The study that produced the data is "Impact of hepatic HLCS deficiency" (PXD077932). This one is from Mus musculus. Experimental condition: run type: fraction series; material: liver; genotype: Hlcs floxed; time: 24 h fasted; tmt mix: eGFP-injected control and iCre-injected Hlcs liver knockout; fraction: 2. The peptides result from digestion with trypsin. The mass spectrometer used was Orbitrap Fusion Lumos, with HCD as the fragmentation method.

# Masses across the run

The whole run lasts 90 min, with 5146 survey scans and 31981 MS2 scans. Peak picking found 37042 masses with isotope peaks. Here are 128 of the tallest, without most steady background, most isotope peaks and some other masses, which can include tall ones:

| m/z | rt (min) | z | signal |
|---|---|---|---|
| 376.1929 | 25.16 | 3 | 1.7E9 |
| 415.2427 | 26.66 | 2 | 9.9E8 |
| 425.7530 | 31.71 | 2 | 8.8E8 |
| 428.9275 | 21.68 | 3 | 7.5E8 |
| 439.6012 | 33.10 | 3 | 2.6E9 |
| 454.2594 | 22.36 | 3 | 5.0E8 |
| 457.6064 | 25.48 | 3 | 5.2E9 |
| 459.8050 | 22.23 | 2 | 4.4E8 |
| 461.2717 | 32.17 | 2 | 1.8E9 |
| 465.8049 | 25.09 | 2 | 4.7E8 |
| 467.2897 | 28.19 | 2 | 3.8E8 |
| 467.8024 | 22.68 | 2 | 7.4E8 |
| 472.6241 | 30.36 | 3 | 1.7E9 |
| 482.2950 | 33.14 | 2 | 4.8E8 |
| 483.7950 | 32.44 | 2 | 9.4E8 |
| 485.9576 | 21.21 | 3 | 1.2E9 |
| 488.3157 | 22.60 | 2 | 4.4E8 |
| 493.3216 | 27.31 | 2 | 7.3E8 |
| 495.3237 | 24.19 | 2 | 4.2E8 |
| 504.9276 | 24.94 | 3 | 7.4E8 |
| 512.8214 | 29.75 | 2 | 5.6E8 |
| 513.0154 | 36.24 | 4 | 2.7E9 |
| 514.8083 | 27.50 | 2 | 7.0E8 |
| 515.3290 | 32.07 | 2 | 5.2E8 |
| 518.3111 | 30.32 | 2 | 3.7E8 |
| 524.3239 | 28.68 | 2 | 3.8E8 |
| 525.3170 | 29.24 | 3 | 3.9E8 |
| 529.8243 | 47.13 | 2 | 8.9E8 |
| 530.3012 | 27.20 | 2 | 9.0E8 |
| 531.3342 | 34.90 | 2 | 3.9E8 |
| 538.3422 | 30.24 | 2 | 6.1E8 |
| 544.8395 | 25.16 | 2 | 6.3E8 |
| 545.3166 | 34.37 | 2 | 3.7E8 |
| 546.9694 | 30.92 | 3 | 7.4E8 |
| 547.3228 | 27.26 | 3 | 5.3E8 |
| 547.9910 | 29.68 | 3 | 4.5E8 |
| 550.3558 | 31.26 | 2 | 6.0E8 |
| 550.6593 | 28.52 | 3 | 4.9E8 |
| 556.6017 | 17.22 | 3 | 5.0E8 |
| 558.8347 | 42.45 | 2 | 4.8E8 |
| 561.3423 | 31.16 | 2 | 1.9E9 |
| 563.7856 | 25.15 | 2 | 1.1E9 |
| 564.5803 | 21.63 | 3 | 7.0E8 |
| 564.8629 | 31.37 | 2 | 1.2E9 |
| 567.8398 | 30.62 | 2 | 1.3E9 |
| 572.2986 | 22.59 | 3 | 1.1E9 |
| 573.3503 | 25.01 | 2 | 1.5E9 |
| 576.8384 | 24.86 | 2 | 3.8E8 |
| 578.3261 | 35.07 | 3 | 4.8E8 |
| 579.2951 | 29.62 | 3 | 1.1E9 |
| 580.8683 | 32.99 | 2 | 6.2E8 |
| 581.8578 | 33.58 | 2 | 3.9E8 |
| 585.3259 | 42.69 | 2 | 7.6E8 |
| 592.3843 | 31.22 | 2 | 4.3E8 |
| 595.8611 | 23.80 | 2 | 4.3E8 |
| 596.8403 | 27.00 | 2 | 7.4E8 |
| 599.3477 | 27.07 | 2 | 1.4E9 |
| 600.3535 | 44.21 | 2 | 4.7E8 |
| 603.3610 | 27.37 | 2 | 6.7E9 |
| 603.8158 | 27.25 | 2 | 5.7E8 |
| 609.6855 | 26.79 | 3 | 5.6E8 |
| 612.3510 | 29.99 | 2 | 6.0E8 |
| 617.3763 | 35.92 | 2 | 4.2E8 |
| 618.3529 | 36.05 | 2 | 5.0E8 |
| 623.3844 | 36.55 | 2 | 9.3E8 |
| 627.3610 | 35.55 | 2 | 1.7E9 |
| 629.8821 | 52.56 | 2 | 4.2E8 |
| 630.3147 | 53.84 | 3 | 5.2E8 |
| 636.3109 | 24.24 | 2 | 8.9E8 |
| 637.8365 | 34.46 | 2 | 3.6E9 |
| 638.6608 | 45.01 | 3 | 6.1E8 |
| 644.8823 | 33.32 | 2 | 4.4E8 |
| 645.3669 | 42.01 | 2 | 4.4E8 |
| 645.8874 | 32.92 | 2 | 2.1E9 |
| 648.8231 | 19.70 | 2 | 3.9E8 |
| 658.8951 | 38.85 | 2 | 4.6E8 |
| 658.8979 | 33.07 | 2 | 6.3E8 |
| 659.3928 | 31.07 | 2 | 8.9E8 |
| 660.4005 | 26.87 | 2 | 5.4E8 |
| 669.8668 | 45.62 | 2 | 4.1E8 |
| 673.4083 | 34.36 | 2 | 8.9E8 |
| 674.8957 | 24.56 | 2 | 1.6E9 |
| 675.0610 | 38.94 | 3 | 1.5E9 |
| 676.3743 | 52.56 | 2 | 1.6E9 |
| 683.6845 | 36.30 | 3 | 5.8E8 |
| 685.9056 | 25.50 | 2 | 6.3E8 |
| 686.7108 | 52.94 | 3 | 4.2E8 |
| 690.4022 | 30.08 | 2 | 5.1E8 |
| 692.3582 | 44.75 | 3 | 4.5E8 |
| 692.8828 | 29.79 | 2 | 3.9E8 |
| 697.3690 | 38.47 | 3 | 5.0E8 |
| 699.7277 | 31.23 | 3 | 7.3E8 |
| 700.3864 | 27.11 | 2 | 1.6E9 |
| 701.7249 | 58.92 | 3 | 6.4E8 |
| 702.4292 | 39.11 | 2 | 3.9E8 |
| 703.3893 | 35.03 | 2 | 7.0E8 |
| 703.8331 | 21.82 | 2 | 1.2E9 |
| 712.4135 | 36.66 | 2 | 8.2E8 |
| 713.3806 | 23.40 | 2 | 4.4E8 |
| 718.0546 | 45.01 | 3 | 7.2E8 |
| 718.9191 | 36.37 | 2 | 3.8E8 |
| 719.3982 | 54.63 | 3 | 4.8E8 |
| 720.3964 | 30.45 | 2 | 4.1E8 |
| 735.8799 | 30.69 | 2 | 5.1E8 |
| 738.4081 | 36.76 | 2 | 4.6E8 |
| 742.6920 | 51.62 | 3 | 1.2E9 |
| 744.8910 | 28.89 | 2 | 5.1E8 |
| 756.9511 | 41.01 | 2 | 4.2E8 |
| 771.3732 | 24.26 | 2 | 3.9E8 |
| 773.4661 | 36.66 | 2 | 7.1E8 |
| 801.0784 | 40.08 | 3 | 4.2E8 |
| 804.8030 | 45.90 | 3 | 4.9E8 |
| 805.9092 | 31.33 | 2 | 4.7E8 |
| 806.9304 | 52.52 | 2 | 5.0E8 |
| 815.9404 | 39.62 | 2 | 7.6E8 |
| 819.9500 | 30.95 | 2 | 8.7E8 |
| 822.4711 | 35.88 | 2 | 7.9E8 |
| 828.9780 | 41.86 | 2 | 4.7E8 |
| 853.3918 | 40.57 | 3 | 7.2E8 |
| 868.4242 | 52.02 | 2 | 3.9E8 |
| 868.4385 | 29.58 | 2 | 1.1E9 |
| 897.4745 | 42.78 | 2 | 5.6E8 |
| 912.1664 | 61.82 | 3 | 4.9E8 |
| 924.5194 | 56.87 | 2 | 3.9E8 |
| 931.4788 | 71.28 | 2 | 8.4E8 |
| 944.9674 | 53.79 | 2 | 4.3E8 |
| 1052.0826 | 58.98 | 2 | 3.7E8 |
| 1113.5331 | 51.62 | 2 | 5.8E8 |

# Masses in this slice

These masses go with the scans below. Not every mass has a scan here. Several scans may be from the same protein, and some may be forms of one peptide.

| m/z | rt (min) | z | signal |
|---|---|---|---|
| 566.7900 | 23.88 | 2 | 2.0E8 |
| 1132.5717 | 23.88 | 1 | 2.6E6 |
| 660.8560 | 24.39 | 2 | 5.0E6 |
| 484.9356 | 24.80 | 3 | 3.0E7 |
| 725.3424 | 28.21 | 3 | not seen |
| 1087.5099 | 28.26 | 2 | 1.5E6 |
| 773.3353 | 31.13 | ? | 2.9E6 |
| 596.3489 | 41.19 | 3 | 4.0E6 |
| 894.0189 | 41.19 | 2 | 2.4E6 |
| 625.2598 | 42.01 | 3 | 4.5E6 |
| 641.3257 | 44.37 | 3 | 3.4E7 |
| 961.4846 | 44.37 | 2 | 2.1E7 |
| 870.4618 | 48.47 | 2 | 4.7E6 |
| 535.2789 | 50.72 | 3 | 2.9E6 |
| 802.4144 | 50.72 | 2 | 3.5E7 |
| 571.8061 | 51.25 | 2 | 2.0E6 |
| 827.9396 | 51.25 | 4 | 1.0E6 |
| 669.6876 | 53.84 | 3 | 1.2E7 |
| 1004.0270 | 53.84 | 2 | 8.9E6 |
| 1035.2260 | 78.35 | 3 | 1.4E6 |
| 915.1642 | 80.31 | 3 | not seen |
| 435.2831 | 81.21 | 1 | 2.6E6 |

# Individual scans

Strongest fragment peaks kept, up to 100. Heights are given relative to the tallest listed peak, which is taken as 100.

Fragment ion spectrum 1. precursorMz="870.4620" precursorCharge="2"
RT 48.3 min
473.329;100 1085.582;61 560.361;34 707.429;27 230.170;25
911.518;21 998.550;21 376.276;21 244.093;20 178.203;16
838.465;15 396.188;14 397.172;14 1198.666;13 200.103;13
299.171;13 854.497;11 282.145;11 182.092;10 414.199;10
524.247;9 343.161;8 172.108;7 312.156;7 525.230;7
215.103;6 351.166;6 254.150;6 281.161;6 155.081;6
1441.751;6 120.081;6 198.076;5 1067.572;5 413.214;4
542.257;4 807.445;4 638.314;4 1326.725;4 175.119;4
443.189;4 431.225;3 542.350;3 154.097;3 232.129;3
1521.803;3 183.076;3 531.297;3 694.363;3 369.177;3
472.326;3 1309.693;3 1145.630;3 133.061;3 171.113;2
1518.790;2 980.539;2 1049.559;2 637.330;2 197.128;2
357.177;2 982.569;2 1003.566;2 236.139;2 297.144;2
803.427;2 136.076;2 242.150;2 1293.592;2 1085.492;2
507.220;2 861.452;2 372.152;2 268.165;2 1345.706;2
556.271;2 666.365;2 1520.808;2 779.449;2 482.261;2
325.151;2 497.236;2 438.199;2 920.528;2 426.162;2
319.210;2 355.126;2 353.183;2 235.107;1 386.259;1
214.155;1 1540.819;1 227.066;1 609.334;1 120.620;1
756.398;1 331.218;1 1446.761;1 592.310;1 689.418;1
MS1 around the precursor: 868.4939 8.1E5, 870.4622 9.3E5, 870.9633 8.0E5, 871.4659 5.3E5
Proposed peptide: (+229.16)-TAEYILM(+15.99)LQQER
Confidence: 90%
Assignments: 136.076 -> immonium Y; 175.119 -> y1; 230.170 -> cleaved tag; 331.218 -> b1; 531.297 -> b3; 666.365 -> a4; 694.363 -> b4; 756.398 -> y6-CH4SO; 779.449 -> a5; 807.445 -> b5; 838.465 -> p-CH4SO++; 861.452 -> p-H2O++; 920.528 -> b6; 982.569 -> y8-CH4SO; 1003.566 -> b7-CH4SO; 1049.559 -> b7-H2O; 1067.572 -> b7; 1145.630 -> y9-CH4SO; 1345.706 -> y11-CH4SO

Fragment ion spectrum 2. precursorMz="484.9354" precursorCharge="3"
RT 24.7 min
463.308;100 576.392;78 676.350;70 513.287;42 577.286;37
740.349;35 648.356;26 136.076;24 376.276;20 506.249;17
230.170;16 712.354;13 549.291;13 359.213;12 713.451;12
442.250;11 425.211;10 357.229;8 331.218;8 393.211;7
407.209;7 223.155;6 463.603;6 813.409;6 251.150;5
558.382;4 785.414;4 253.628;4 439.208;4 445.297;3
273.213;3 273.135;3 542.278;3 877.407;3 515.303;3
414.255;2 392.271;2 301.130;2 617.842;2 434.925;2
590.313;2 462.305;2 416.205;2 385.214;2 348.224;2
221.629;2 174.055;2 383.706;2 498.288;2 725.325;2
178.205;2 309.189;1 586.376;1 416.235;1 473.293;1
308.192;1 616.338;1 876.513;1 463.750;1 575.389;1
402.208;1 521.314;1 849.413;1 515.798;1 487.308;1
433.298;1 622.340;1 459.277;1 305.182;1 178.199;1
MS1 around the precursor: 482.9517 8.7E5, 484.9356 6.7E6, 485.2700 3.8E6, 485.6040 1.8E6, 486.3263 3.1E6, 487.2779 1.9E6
Proposed peptide: (+229.16)-EM(+15.99)AYHLSK(+229.16)
Confidence: 99%
Assignments: 136.076 -> immonium Y; 223.155 -> y2-H2O++; 230.170 -> cleaved tag; 251.150 -> int HL; 273.135 -> int YH-CO; 301.130 -> int YH; 331.218 -> a1; 348.224 -> y4-H2O++; 357.229 -> y4++; 359.213 -> b1; 376.276 -> y1; 439.208 -> b5++; 442.250 -> b2-CH4SO; 445.297 -> y2-H2O; 463.308 -> y2; 463.603 -> p-CH4SO+++; 506.249 -> b2; 513.287 -> b3-CH4SO; 549.291 -> a3; 558.382 -> y3-H2O; 576.392 -> y3; 577.286 -> b3; 676.350 -> b4-CH4SO; 712.354 -> a4; 713.451 -> y4; 740.349 -> b4; 813.409 -> b5-CH4SO; 849.413 -> a5; 876.513 -> y5; 877.407 -> b5

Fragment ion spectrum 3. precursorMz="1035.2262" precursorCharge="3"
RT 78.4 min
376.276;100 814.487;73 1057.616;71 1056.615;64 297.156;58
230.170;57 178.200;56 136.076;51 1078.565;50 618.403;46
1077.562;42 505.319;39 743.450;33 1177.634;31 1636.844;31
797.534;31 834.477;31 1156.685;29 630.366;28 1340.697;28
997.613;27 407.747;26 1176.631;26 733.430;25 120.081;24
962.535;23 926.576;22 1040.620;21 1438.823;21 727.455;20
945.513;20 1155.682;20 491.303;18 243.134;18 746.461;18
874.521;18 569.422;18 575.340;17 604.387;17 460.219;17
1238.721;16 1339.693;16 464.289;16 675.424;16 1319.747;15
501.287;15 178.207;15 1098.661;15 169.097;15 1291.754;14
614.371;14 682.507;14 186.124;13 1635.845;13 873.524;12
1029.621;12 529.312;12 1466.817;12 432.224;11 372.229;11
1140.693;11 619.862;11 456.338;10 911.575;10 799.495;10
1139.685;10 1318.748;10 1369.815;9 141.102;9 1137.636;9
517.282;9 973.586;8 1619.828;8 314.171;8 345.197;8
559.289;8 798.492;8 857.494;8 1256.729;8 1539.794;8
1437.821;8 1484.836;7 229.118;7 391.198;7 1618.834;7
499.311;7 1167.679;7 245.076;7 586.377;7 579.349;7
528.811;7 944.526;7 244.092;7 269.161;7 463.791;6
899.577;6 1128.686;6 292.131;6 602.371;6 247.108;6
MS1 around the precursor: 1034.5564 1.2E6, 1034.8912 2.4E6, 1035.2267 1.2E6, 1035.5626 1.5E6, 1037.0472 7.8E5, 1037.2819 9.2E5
Proposed peptide: (+229.16)-ILLLDEATSALDTESEAEVQAALDK(+229.16)
Confidence: 99%
Assignments: 230.170 -> cleaved tag; 376.276 -> y1; 456.338 -> b2; 491.303 -> y2; 569.422 -> b3; 586.377 -> y3-H2O; 604.387 -> y3; 675.424 -> y4; 682.507 -> b4; 746.461 -> y5; 797.534 -> b5; 857.494 -> y6-NH3; 874.521 -> y6; 926.576 -> b6; 973.586 -> y7; 997.613 -> b7; 1098.661 -> b8; 1167.679 -> b9-H2O; 1238.721 -> b10-H2O; 1256.729 -> b10; 1369.815 -> b11; 1484.836 -> b12; 1619.828 -> y13

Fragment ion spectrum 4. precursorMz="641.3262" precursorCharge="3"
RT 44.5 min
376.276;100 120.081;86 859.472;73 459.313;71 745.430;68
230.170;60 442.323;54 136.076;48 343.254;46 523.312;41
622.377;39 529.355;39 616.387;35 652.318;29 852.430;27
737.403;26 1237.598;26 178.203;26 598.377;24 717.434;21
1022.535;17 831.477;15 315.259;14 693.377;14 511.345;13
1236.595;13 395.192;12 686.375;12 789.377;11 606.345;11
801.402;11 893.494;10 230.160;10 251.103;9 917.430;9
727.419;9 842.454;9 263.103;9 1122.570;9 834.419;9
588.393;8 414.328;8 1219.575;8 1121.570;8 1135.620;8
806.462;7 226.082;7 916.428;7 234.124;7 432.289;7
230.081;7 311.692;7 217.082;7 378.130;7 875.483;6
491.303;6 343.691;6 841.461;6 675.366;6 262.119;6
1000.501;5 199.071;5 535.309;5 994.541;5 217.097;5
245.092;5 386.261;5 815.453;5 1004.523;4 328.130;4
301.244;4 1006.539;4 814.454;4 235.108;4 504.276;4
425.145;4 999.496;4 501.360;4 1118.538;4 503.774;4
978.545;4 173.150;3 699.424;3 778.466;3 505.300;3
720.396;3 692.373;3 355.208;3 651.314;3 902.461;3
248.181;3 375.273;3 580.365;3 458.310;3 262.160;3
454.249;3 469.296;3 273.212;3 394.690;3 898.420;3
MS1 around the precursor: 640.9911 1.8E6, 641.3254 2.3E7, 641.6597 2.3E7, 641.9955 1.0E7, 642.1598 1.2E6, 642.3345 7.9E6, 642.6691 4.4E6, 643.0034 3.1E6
Proposed peptide: (+229.16)-LVSSENFDDYM(+15.99)K(+229.16)
Confidence: 99%
Assignments: 120.081 -> immonium F; 136.076 -> immonium Y; 199.071 -> int SE-H2O; 217.082 -> int SE; 230.160 -> y2-CH4SO++; 230.170 -> cleaved tag; 234.124 -> int NF-CO; 235.108 -> int FD-CO; 262.119 -> int NF; 262.160 -> y2++; 263.103 -> int FD; 311.692 -> y3-CH4SO++; 315.259 -> a1; 343.254 -> b1; 343.691 -> y3++; 376.276 -> y1; 378.130 -> int FDD; 414.328 -> a2; 442.323 -> b2; 459.313 -> y2-CH4SO; 501.360 -> a3; 505.300 -> y2-H2O; 511.345 -> b3-H2O; 523.312 -> y2; 529.355 -> b3; 588.393 -> a4; 598.377 -> b4-H2O; 616.387 -> b4; 622.377 -> y3-CH4SO; 686.375 -> y3; 717.434 -> a5; 727.419 -> b5-H2O; 737.403 -> y4-CH4SO; 745.430 -> b5; 801.402 -> y4; 831.477 -> a6; 841.461 -> b6-H2O; 842.454 -> b6-NH3; 852.430 -> y5-CH4SO; 859.472 -> b6; 898.420 -> y5-H2O; 916.428 -> y5; 978.545 -> a7; 999.496 -> y6-CH4SO; 1006.539 -> b7; 1121.570 -> b8; 1122.570 -> b8 M+1; 1219.575 -> b9-NH3; 1236.595 -> b9

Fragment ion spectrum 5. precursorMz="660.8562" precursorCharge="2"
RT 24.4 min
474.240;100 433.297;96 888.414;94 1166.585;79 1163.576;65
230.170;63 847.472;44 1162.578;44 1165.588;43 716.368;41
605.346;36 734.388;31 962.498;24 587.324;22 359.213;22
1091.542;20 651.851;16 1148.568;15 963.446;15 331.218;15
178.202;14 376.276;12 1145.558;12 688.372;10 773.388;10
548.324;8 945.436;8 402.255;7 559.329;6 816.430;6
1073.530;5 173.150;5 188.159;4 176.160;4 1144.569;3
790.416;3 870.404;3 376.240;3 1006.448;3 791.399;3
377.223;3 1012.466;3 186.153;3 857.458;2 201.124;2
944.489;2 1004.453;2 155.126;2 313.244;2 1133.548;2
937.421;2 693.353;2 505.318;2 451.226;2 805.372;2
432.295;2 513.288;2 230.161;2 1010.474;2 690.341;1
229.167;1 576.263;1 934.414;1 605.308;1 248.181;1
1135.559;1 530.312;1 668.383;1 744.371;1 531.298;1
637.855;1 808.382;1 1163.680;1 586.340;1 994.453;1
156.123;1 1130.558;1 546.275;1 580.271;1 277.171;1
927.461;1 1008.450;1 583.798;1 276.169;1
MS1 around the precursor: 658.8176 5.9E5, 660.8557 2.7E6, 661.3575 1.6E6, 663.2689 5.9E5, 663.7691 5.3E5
Proposed peptide: (+229.16)-EDIEGDGK(+229.16)
Confidence: 99%
Assignments: 230.170 -> cleaved tag; 331.218 -> a1; 359.213 -> b1; 376.276 -> y1; 433.297 -> y2; 474.240 -> b2; 530.312 -> y3-H2O; 531.298 -> y3-NH3; 548.324 -> y3; 559.329 -> a3; 587.324 -> b3; 605.346 -> y4; 651.851 -> p-H2O++; 688.372 -> a4; 716.368 -> b4; 734.388 -> y5; 773.388 -> b5; 847.472 -> y6; 870.404 -> b6-H2O; 888.414 -> b6; 944.489 -> y7-H2O; 945.436 -> b7; 962.498 -> y7

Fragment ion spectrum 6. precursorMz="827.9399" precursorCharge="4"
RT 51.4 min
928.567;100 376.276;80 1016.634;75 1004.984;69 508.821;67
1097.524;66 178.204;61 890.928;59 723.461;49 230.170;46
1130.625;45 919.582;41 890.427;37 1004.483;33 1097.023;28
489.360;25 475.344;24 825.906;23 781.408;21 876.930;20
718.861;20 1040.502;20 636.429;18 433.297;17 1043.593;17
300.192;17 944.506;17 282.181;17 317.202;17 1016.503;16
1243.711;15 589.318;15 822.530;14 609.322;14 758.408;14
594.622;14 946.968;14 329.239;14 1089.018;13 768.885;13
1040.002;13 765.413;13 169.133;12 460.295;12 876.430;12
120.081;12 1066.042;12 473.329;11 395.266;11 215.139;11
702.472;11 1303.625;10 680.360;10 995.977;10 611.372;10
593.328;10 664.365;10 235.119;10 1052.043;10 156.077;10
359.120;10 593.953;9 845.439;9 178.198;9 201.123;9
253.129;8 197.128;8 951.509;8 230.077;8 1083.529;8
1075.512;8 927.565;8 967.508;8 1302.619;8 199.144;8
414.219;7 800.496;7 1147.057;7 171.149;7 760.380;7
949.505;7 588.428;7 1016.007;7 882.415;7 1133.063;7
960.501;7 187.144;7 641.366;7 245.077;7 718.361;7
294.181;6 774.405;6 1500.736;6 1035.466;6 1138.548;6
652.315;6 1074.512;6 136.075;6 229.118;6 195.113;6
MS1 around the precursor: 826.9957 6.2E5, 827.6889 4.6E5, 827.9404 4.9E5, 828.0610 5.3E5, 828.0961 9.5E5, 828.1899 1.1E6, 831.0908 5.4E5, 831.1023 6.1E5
Proposed peptide: (+229.16)-SPHQNRLDEETNELDANVPPVSFLK(+229.16) selected as M+1
Confidence: 99%
Assignments: 120.081 -> immonium F; 230.170 -> cleaved tag; 294.181 -> int VPP; 317.202 -> b1; 376.276 -> y1; 460.295 -> y6++; 489.360 -> y2; 508.821 -> y7++; 589.318 -> b8++; 593.953 -> b13+++; 636.429 -> y3; 641.366 -> int PPVSFL; 718.361 -> b10++; 718.861 -> b10++ M+1; 723.461 -> y4; 768.885 -> b11++; 822.530 -> y5; 825.906 -> b12++; 890.427 -> b13++; 890.928 -> b13++ M+1; 919.582 -> y6; 946.968 -> b14++; 995.977 -> b15-NH3++; 1004.483 -> b15++; 1004.984 -> b15++ M+1; 1016.634 -> y7; 1040.002 -> b16++; 1040.502 -> b16++ M+1; 1097.023 -> b17++; 1097.524 -> b17++ M+1

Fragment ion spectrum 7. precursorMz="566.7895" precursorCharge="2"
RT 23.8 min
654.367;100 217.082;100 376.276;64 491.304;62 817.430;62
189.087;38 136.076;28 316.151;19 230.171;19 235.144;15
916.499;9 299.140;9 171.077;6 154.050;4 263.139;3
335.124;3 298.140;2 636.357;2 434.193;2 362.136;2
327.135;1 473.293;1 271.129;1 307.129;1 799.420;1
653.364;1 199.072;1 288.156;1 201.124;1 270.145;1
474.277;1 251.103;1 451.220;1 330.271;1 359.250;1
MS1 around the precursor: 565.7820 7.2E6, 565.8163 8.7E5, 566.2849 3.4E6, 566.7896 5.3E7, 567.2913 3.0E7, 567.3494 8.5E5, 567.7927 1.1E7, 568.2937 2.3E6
Proposed peptide: SEVYYDK(+229.16)
Confidence: 99%
Assignments: 136.076 -> immonium Y; 189.087 -> a2; 199.072 -> b2-H2O; 217.082 -> b2; 230.171 -> cleaved tag; 235.144 -> int VY-CO; 263.139 -> int VY; 288.156 -> a3; 298.140 -> b3-H2O; 299.140 -> int YY-CO; 316.151 -> b3; 327.135 -> int YY; 359.250 -> y1-NH3; 376.276 -> y1; 473.293 -> y2-H2O; 474.277 -> y2-NH3; 491.304 -> y2; 636.357 -> y3-H2O; 654.367 -> y3; 799.420 -> y4-H2O; 817.430 -> y4; 916.499 -> y5

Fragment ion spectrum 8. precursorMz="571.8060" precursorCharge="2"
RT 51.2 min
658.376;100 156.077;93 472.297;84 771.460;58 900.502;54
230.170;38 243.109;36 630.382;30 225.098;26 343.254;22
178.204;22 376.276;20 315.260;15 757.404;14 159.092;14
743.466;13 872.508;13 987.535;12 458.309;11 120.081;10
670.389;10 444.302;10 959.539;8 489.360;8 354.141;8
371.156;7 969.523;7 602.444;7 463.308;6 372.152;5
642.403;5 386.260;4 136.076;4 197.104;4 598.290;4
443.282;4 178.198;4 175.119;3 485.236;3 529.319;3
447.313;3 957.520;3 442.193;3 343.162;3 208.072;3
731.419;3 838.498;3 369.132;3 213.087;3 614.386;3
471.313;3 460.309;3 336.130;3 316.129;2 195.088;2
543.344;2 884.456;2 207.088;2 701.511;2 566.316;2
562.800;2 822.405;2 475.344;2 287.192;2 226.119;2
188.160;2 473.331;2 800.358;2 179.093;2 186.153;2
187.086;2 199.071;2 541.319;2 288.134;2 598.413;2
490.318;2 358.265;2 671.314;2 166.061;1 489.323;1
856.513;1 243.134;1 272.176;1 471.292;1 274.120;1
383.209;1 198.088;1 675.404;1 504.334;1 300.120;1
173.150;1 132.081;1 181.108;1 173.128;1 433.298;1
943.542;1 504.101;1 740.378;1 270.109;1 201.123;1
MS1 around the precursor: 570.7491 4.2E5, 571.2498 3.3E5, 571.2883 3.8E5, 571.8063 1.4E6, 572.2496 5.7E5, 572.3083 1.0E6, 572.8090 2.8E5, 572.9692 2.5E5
Proposed peptide: (+229.16)-IEWLESH
Confidence: 99%
Assignments: 156.077 -> y1; 159.092 -> immonium W; 225.098 -> y2-H2O; 230.170 -> cleaved tag; 243.109 -> y2; 243.134 -> int LE; 288.134 -> int EW-CO; 315.260 -> a1; 316.129 -> int EW; 343.254 -> b1; 354.141 -> y3-H2O; 372.152 -> y3; 444.302 -> a2; 472.297 -> b2; 485.236 -> y4; 562.800 -> p-H2O++; 630.382 -> a3; 658.376 -> b3; 671.314 -> y5; 743.466 -> a4; 771.460 -> b4; 800.358 -> y6; 872.508 -> a5; 900.502 -> b5; 959.539 -> a6; 969.523 -> b6-H2O; 987.535 -> b6

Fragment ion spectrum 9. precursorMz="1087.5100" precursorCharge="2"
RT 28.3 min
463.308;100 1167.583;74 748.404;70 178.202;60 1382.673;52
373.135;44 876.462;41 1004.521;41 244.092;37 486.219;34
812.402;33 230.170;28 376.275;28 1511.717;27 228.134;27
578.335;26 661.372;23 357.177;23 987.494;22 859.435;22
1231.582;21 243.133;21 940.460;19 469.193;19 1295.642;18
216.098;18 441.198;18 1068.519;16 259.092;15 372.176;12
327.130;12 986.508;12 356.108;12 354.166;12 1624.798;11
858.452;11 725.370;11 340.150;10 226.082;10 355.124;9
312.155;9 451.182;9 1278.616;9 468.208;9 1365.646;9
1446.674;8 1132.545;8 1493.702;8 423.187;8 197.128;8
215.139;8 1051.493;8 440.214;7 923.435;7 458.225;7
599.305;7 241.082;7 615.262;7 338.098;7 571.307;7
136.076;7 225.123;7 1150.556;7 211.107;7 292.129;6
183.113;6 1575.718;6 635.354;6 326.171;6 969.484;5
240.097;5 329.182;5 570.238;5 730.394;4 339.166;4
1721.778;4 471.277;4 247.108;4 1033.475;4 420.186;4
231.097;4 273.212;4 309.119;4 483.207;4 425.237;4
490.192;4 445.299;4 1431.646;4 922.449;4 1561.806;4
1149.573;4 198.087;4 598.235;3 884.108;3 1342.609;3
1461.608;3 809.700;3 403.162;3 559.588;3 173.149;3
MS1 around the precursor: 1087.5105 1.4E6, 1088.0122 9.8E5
Proposed peptide: INEELESQYQQSM(+15.99)DSK(+229.16)
Confidence: 99%
Assignments: 136.076 -> immonium Y; 211.107 -> b2-NH3; 228.134 -> b2; 230.170 -> cleaved tag; 329.182 -> a3; 339.166 -> b3-H2O; 340.150 -> b3-NH3; 354.166 -> int EEL-H2O; 355.124 -> int NEE-H2O; 357.177 -> b3; 372.176 -> int EEL; 373.135 -> int NEE; 376.275 -> y1; 420.186 -> int QYQ; 445.299 -> y2-H2O; 458.225 -> a4; 463.308 -> y2; 468.208 -> b4-H2O; 469.193 -> b4-NH3; 486.219 -> b4; 571.307 -> a5; 578.335 -> y3; 599.305 -> b5; 661.372 -> y4-CH4SO; 725.370 -> y4; 748.404 -> y5-CH4SO; 812.402 -> y5; 876.462 -> y6-CH4SO; 922.449 -> y6-H2O; 923.435 -> y6-NH3; 940.460 -> y6; 1004.521 -> y7-CH4SO; 1051.493 -> y7-NH3; 1068.519 -> y7; 1167.583 -> y8-CH4SO; 1231.582 -> y8; 1295.642 -> y9-CH4SO; 1342.609 -> y9-NH3; 1382.673 -> y10-CH4SO; 1431.646 -> b12-H2O; 1446.674 -> y10; 1511.717 -> y11-CH4SO; 1575.718 -> y11; 1624.798 -> y12-CH4SO

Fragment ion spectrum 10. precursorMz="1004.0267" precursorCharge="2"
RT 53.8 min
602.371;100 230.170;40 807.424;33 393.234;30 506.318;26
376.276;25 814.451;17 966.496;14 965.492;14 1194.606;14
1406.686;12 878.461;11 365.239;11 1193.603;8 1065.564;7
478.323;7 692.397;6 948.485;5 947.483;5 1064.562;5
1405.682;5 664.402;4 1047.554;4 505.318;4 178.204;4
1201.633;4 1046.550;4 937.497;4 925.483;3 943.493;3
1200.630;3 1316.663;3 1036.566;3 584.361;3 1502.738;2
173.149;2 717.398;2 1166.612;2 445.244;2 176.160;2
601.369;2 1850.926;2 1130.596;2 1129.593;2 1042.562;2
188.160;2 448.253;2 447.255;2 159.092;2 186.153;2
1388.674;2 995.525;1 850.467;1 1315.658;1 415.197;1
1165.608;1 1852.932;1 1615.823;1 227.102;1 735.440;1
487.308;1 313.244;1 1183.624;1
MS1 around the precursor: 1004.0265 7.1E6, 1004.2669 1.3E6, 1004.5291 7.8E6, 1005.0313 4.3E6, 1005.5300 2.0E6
Proposed peptide: (+229.16)-YLWDASVEPDPEK(+229.16)
Confidence: 99%
Assignments: 159.092 -> immonium W; 227.102 -> int EP; 230.170 -> cleaved tag; 365.239 -> a1; 376.276 -> y1; 393.234 -> b1; 415.197 -> int LWD; 478.323 -> a2; 487.308 -> y2-H2O; 505.318 -> y2; 506.318 -> b2; 584.361 -> y3-H2O; 602.371 -> y3; 664.402 -> a3; 692.397 -> b3; 717.398 -> y4; 807.424 -> b4; 814.451 -> y5; 850.467 -> a5; 878.461 -> b5; 925.483 -> y6-H2O; 937.497 -> a6; 943.493 -> y6; 947.483 -> b6-H2O; 948.485 -> b6-H2O M+1; 965.492 -> b6; 966.496 -> b6 M+1; 1036.566 -> a7; 1042.562 -> y7; 1046.550 -> b7-H2O; 1047.554 -> b7-H2O M+1; 1064.562 -> b7; 1129.593 -> y8; 1130.596 -> y8 M+1; 1165.608 -> a8; 1193.603 -> b8; 1200.630 -> y9; 1201.633 -> y9 M+1; 1315.658 -> y10; 1405.682 -> b10; 1502.738 -> b11

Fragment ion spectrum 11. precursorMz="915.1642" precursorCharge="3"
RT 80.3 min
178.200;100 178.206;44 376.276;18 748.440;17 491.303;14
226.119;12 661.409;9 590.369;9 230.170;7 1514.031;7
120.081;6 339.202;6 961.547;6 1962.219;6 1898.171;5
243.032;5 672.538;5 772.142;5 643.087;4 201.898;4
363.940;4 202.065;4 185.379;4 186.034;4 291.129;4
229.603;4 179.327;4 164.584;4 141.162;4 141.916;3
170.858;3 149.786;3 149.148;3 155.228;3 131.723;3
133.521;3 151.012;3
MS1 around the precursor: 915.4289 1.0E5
Proposed peptide: none found

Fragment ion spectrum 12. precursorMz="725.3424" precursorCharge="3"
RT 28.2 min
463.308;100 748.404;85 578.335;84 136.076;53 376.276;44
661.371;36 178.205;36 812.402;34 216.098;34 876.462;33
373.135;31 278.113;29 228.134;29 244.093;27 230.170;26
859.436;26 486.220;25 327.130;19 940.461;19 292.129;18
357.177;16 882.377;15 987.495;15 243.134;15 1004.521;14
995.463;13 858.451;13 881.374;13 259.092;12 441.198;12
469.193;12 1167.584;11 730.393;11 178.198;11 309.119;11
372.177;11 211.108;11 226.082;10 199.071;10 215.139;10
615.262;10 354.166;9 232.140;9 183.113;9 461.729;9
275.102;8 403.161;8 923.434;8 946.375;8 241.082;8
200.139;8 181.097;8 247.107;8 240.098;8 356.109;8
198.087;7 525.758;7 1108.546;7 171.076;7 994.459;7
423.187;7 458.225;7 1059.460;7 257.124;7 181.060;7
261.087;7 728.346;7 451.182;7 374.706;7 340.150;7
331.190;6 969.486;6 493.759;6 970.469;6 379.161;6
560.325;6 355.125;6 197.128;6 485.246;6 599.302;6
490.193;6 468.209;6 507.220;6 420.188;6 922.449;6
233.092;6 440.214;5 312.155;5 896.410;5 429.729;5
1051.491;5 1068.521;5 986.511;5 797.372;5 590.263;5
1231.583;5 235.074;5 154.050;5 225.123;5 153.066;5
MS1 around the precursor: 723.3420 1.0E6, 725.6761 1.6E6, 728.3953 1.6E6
Same neutral mass as scan 9, in a different charge state and at about the same time. Shared peaks include that scan's b5, y1, y2, y3, y5, y6, y7 and y8.
Proposed peptide: INEELESQYQQSM(+15.99)DSK(+229.16)
Confidence: 99%
Assignments: 136.076 -> immonium Y; 200.139 -> a2; 211.108 -> b2-NH3; 228.134 -> b2; 230.170 -> cleaved tag; 340.150 -> b3-NH3; 354.166 -> int EEL-H2O; 355.125 -> int NEE-H2O; 357.177 -> b3; 372.177 -> int EEL; 373.135 -> int NEE; 376.276 -> y1; 379.161 -> int SQY; 420.188 -> int QYQ; 458.225 -> a4; 461.729 -> y6-H2O++; 463.308 -> y2; 468.209 -> b4-H2O; 469.193 -> b4-NH3; 486.220 -> b4; 507.220 -> int SQYQ; 525.758 -> y7-H2O++; 560.325 -> y3-H2O; 578.335 -> y3; 599.302 -> b5; 661.371 -> y4-CH4SO; 728.346 -> b6; 748.404 -> y5-CH4SO; 797.372 -> b7-H2O; 812.402 -> y5; 876.462 -> y6-CH4SO; 922.449 -> y6-H2O; 923.434 -> y6-NH3; 940.461 -> y6; 1004.521 -> y7-CH4SO; 1051.491 -> y7-NH3; 1068.521 -> y7; 1167.584 -> y8-CH4SO; 1231.583 -> y8

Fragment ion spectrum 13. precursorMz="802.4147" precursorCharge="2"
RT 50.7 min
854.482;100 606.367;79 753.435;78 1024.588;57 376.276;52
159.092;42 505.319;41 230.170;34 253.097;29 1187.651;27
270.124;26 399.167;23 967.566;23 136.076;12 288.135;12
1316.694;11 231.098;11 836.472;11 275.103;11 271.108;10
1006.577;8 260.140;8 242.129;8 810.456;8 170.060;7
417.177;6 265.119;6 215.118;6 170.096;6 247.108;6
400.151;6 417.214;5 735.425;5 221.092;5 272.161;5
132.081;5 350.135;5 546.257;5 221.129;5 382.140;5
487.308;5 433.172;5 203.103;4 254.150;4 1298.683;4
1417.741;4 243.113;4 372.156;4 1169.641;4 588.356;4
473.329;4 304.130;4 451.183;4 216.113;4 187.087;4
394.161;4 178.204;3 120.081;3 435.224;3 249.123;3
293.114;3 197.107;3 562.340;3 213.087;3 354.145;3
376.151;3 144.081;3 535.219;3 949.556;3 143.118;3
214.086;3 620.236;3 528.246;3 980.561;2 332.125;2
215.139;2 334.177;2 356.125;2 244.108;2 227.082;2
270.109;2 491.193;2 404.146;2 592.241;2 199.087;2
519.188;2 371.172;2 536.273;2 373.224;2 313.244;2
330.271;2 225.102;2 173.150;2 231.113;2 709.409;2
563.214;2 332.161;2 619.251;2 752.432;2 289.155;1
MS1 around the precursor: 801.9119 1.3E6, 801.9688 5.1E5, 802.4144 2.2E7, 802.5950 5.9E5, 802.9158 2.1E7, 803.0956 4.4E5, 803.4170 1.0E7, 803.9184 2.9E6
Proposed peptide: WTEYGLTFTEK(+229.16)
Confidence: 99%
Assignments: 120.081 -> immonium F; 136.076 -> immonium Y; 159.092 -> immonium W; 203.103 -> int TE-CO; 213.087 -> int TE-H2O; 215.139 -> int LT; 221.092 -> int YG; 221.129 -> int TF-CO; 230.170 -> cleaved tag; 231.098 -> int TE; 231.113 -> int TF-H2O; 249.123 -> int TF; 254.150 -> int GLT-H2O; 260.140 -> a2; 265.119 -> int EY-CO; 270.124 -> b2-H2O; 272.161 -> int GLT; 275.103 -> int EY-H2O; 288.135 -> b2; 293.114 -> int EY; 332.125 -> int EYG-H2O; 334.177 -> int YGL; 350.135 -> int EYG; 376.151 -> int TEY-H2O; 376.276 -> y1; 394.161 -> int TEY; 399.167 -> b3-H2O; 417.177 -> b3; 435.224 -> int YGLT; 451.183 -> int TEYG; 487.308 -> y2-H2O; 505.319 -> y2; 588.356 -> y3-H2O; 606.367 -> y3; 619.251 -> b5-H2O; 735.425 -> y4-H2O; 753.435 -> y4; 836.472 -> y5-H2O; 854.482 -> y5; 949.556 -> y6-H2O; 967.566 -> y6; 1006.577 -> y7-H2O; 1024.588 -> y7; 1169.641 -> y8-H2O; 1187.651 -> y8; 1298.683 -> y9-H2O; 1316.694 -> y9; 1417.741 -> y10

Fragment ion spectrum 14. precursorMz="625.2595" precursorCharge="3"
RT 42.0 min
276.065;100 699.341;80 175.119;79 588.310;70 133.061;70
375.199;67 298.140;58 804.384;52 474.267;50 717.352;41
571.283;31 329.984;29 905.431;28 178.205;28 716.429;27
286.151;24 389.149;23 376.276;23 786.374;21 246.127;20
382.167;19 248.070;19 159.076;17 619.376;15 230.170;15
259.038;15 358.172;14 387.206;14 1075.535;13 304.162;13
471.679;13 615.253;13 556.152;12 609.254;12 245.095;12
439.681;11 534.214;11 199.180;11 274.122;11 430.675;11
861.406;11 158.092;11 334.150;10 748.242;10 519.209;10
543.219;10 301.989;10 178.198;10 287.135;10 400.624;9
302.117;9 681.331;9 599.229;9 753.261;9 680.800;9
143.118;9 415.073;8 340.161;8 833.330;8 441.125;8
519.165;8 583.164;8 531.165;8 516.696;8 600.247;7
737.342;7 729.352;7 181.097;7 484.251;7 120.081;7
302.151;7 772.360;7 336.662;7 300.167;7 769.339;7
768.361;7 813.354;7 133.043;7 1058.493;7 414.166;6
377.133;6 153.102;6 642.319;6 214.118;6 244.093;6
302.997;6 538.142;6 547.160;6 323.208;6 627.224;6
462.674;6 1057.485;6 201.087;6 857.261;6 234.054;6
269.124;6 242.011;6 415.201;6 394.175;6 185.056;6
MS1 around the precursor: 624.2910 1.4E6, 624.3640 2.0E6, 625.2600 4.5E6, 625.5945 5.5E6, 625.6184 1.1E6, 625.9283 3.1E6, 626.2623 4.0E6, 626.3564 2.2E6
Proposed peptide: unknown

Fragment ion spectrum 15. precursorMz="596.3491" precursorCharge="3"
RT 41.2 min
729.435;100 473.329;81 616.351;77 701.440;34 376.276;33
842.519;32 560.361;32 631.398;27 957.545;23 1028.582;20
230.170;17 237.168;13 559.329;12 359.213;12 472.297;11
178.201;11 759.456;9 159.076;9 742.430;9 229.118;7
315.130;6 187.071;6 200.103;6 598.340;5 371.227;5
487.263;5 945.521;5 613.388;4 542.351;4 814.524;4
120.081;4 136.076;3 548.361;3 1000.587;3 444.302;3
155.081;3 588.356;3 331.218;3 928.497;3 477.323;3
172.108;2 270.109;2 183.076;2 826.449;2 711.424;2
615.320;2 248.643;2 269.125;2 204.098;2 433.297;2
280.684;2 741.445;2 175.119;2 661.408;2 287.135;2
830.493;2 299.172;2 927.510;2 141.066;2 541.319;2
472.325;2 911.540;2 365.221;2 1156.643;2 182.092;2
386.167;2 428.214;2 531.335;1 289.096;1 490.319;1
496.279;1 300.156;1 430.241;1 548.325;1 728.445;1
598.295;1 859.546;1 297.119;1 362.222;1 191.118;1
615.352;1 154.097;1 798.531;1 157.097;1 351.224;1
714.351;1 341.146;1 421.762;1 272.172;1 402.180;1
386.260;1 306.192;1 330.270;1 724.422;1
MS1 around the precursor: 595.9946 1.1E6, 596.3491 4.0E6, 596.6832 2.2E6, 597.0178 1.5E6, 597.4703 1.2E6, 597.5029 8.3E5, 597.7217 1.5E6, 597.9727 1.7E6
Proposed peptide: (+229.16)-EISGIIN(+0.98)AQASPK(+229.16)
Confidence: 99%
Assignments: 141.066 -> int AS-H2O; 159.076 -> int AS; 172.108 -> int AQ-CO; 187.071 -> int N(+0.98)A; 200.103 -> int AQ; 229.118 -> int IN(+0.98); 230.170 -> cleaved tag; 237.168 -> y2++; 269.125 -> int QAS-H2O; 272.172 -> y3-NH3++; 280.684 -> y3++; 287.135 -> int QAS; 300.156 -> int IN(+0.98)A; 315.130 -> int N(+0.98)AQ; 331.218 -> a1; 359.213 -> b1; 371.227 -> y5-H2O++; 376.276 -> y1; 386.167 -> int N(+0.98)AQA; 428.214 -> int IN(+0.98)AQ; 444.302 -> a2; 472.297 -> b2; 473.329 -> y2; 531.335 -> a3; 541.319 -> b3-H2O; 542.351 -> y3-H2O; 559.329 -> b3; 560.361 -> y3; 588.356 -> a4; 598.340 -> b4-H2O; 613.388 -> y4-H2O; 616.351 -> b4; 631.398 -> y4; 701.440 -> a5; 711.424 -> b5-H2O; 729.435 -> b5; 741.445 -> y5-H2O; 742.430 -> y5-NH3; 759.456 -> y5; 814.524 -> a6; 830.493 -> y6; 842.519 -> b6; 927.510 -> y7-H2O; 928.497 -> y7-NH3; 945.521 -> y7; 957.545 -> b7; 1000.587 -> a8; 1028.582 -> b8; 1156.643 -> b9

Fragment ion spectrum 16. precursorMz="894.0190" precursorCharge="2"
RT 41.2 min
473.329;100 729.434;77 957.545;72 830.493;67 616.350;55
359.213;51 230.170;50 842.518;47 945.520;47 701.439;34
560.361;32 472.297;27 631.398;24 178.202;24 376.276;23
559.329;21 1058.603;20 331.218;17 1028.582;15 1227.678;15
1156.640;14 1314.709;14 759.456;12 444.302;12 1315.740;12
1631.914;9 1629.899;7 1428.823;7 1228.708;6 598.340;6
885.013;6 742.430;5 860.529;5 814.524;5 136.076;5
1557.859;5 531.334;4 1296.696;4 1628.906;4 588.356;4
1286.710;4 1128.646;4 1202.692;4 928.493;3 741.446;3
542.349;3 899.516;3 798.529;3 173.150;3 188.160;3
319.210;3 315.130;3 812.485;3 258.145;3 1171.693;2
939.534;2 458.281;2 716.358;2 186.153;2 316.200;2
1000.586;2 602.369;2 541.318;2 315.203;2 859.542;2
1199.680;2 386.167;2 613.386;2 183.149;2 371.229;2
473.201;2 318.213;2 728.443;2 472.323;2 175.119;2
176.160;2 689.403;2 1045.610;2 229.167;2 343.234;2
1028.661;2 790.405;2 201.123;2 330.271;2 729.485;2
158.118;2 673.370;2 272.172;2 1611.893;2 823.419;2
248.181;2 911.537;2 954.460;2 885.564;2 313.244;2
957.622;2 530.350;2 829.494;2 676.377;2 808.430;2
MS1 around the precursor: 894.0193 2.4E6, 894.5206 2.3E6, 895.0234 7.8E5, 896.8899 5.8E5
Same neutral mass as scan 15, at another charge and at about the same time. The peaks in common include that scan's b9, y1, y2, y3, y4, y5, y6 and y7.
Proposed peptide: (+229.16)-EISGIIN(+0.98)AQASPK(+229.16)
Confidence: 99%
Assignments: 201.123 -> int IS; 230.170 -> cleaved tag; 258.145 -> int ISG; 315.130 -> int N(+0.98)AQ; 331.218 -> a1; 359.213 -> b1; 371.229 -> int ISGI; 376.276 -> y1; 386.167 -> int N(+0.98)AQA; 444.302 -> a2; 472.297 -> b2; 473.329 -> y2; 531.334 -> a3; 541.318 -> b3-H2O; 542.349 -> y3-H2O; 559.329 -> b3; 560.361 -> y3; 588.356 -> a4; 598.340 -> b4-H2O; 613.386 -> y4-H2O; 616.350 -> b4; 631.398 -> y4; 701.439 -> a5; 729.434 -> b5; 741.446 -> y5-H2O; 742.430 -> y5-NH3; 759.456 -> y5; 812.485 -> y6-H2O; 814.524 -> a6; 830.493 -> y6; 842.518 -> b6; 885.013 -> p-H2O++; 928.493 -> y7-NH3; 939.534 -> b7-H2O; 945.520 -> y7; 957.545 -> b7; 1000.586 -> a8; 1028.582 -> b8; 1058.603 -> y8; 1128.646 -> a9; 1156.640 -> b9; 1171.693 -> y9; 1199.680 -> a10; 1227.678 -> b10; 1228.708 -> y10; 1286.710 -> a11; 1296.696 -> b11-H2O; 1314.709 -> b11; 1315.740 -> y11; 1428.823 -> y12

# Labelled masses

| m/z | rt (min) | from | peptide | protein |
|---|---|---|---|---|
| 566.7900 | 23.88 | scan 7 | SEVYYDK(+229.16) | Hsd11b1 |
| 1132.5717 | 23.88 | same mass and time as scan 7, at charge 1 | SEVYYDK(+229.16) | Hsd11b1 |
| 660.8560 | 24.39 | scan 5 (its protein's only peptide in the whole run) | (+229.16)-EDIEGDGK(+229.16) | Mospd2 (rests on one peptide) |
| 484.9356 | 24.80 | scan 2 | (+229.16)-EM(+15.99)AYHLSK(+229.16) | Hsd11b1 |
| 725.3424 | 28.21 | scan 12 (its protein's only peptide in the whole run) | INEELESQYQQSM(+15.99)DSK(+229.16) | Smap (rests on one peptide) |
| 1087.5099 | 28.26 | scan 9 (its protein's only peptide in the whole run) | INEELESQYQQSM(+15.99)DSK(+229.16) | Smap (rests on one peptide) |
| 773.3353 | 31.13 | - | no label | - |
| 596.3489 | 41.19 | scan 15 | (+229.16)-EISGIIN(+0.98)AQASPK(+229.16) | Hsd11b1 |
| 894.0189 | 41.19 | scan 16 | (+229.16)-EISGIIN(+0.98)AQASPK(+229.16) | Hsd11b1 |
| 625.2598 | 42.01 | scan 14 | no label | - |
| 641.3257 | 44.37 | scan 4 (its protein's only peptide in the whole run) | (+229.16)-LVSSENFDDYM(+15.99)K(+229.16) | Fabp4 (rests on one peptide) |
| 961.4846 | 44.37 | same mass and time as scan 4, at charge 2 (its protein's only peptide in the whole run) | (+229.16)-LVSSENFDDYM(+15.99)K(+229.16) | Fabp4 (rests on one peptide) |
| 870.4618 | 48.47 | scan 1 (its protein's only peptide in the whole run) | (+229.16)-TAEYILM(+15.99)LQQER | Mlxipl (rests on one peptide) |
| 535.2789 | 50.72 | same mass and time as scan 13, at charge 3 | WTEYGLTFTEK(+229.16) | Vdac1 |
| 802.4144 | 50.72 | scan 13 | WTEYGLTFTEK(+229.16) | Vdac1 |
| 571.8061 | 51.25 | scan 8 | (+229.16)-IEWLESH | Hspa5 |
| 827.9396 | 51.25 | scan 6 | (+229.16)-SPHQNRLDEETNELDANVPPVSFLK(+229.16) selected as M+1 | Abcb4 |
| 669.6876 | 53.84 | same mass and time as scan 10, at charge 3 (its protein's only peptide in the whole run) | (+229.16)-YLWDASVEPDPEK(+229.16) | Ndufb7 (rests on one peptide) |
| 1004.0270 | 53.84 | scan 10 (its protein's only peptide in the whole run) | (+229.16)-YLWDASVEPDPEK(+229.16) | Ndufb7 (rests on one peptide) |
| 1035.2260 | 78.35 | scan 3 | (+229.16)-ILLLDEATSALDTESEAEVQAALDK(+229.16) | Abcb4 |
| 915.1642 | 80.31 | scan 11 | no label | - |
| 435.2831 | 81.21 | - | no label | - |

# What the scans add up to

- Scans 2, 7, 15 and 16: 3 peptides of 11-beta-hydroxysteroid dehydrogenase 1 (Hsd11b1, P50172). These scans cover residues 49-56, 226-238 and 254-260 of its 292 residues.
- Scans 3 and 6: 2 peptides of Phosphatidylcholine translocator ABCB4 (Abcb4, P21440). These scans cover residues 550-574 and 672-696 of its 1276 residues.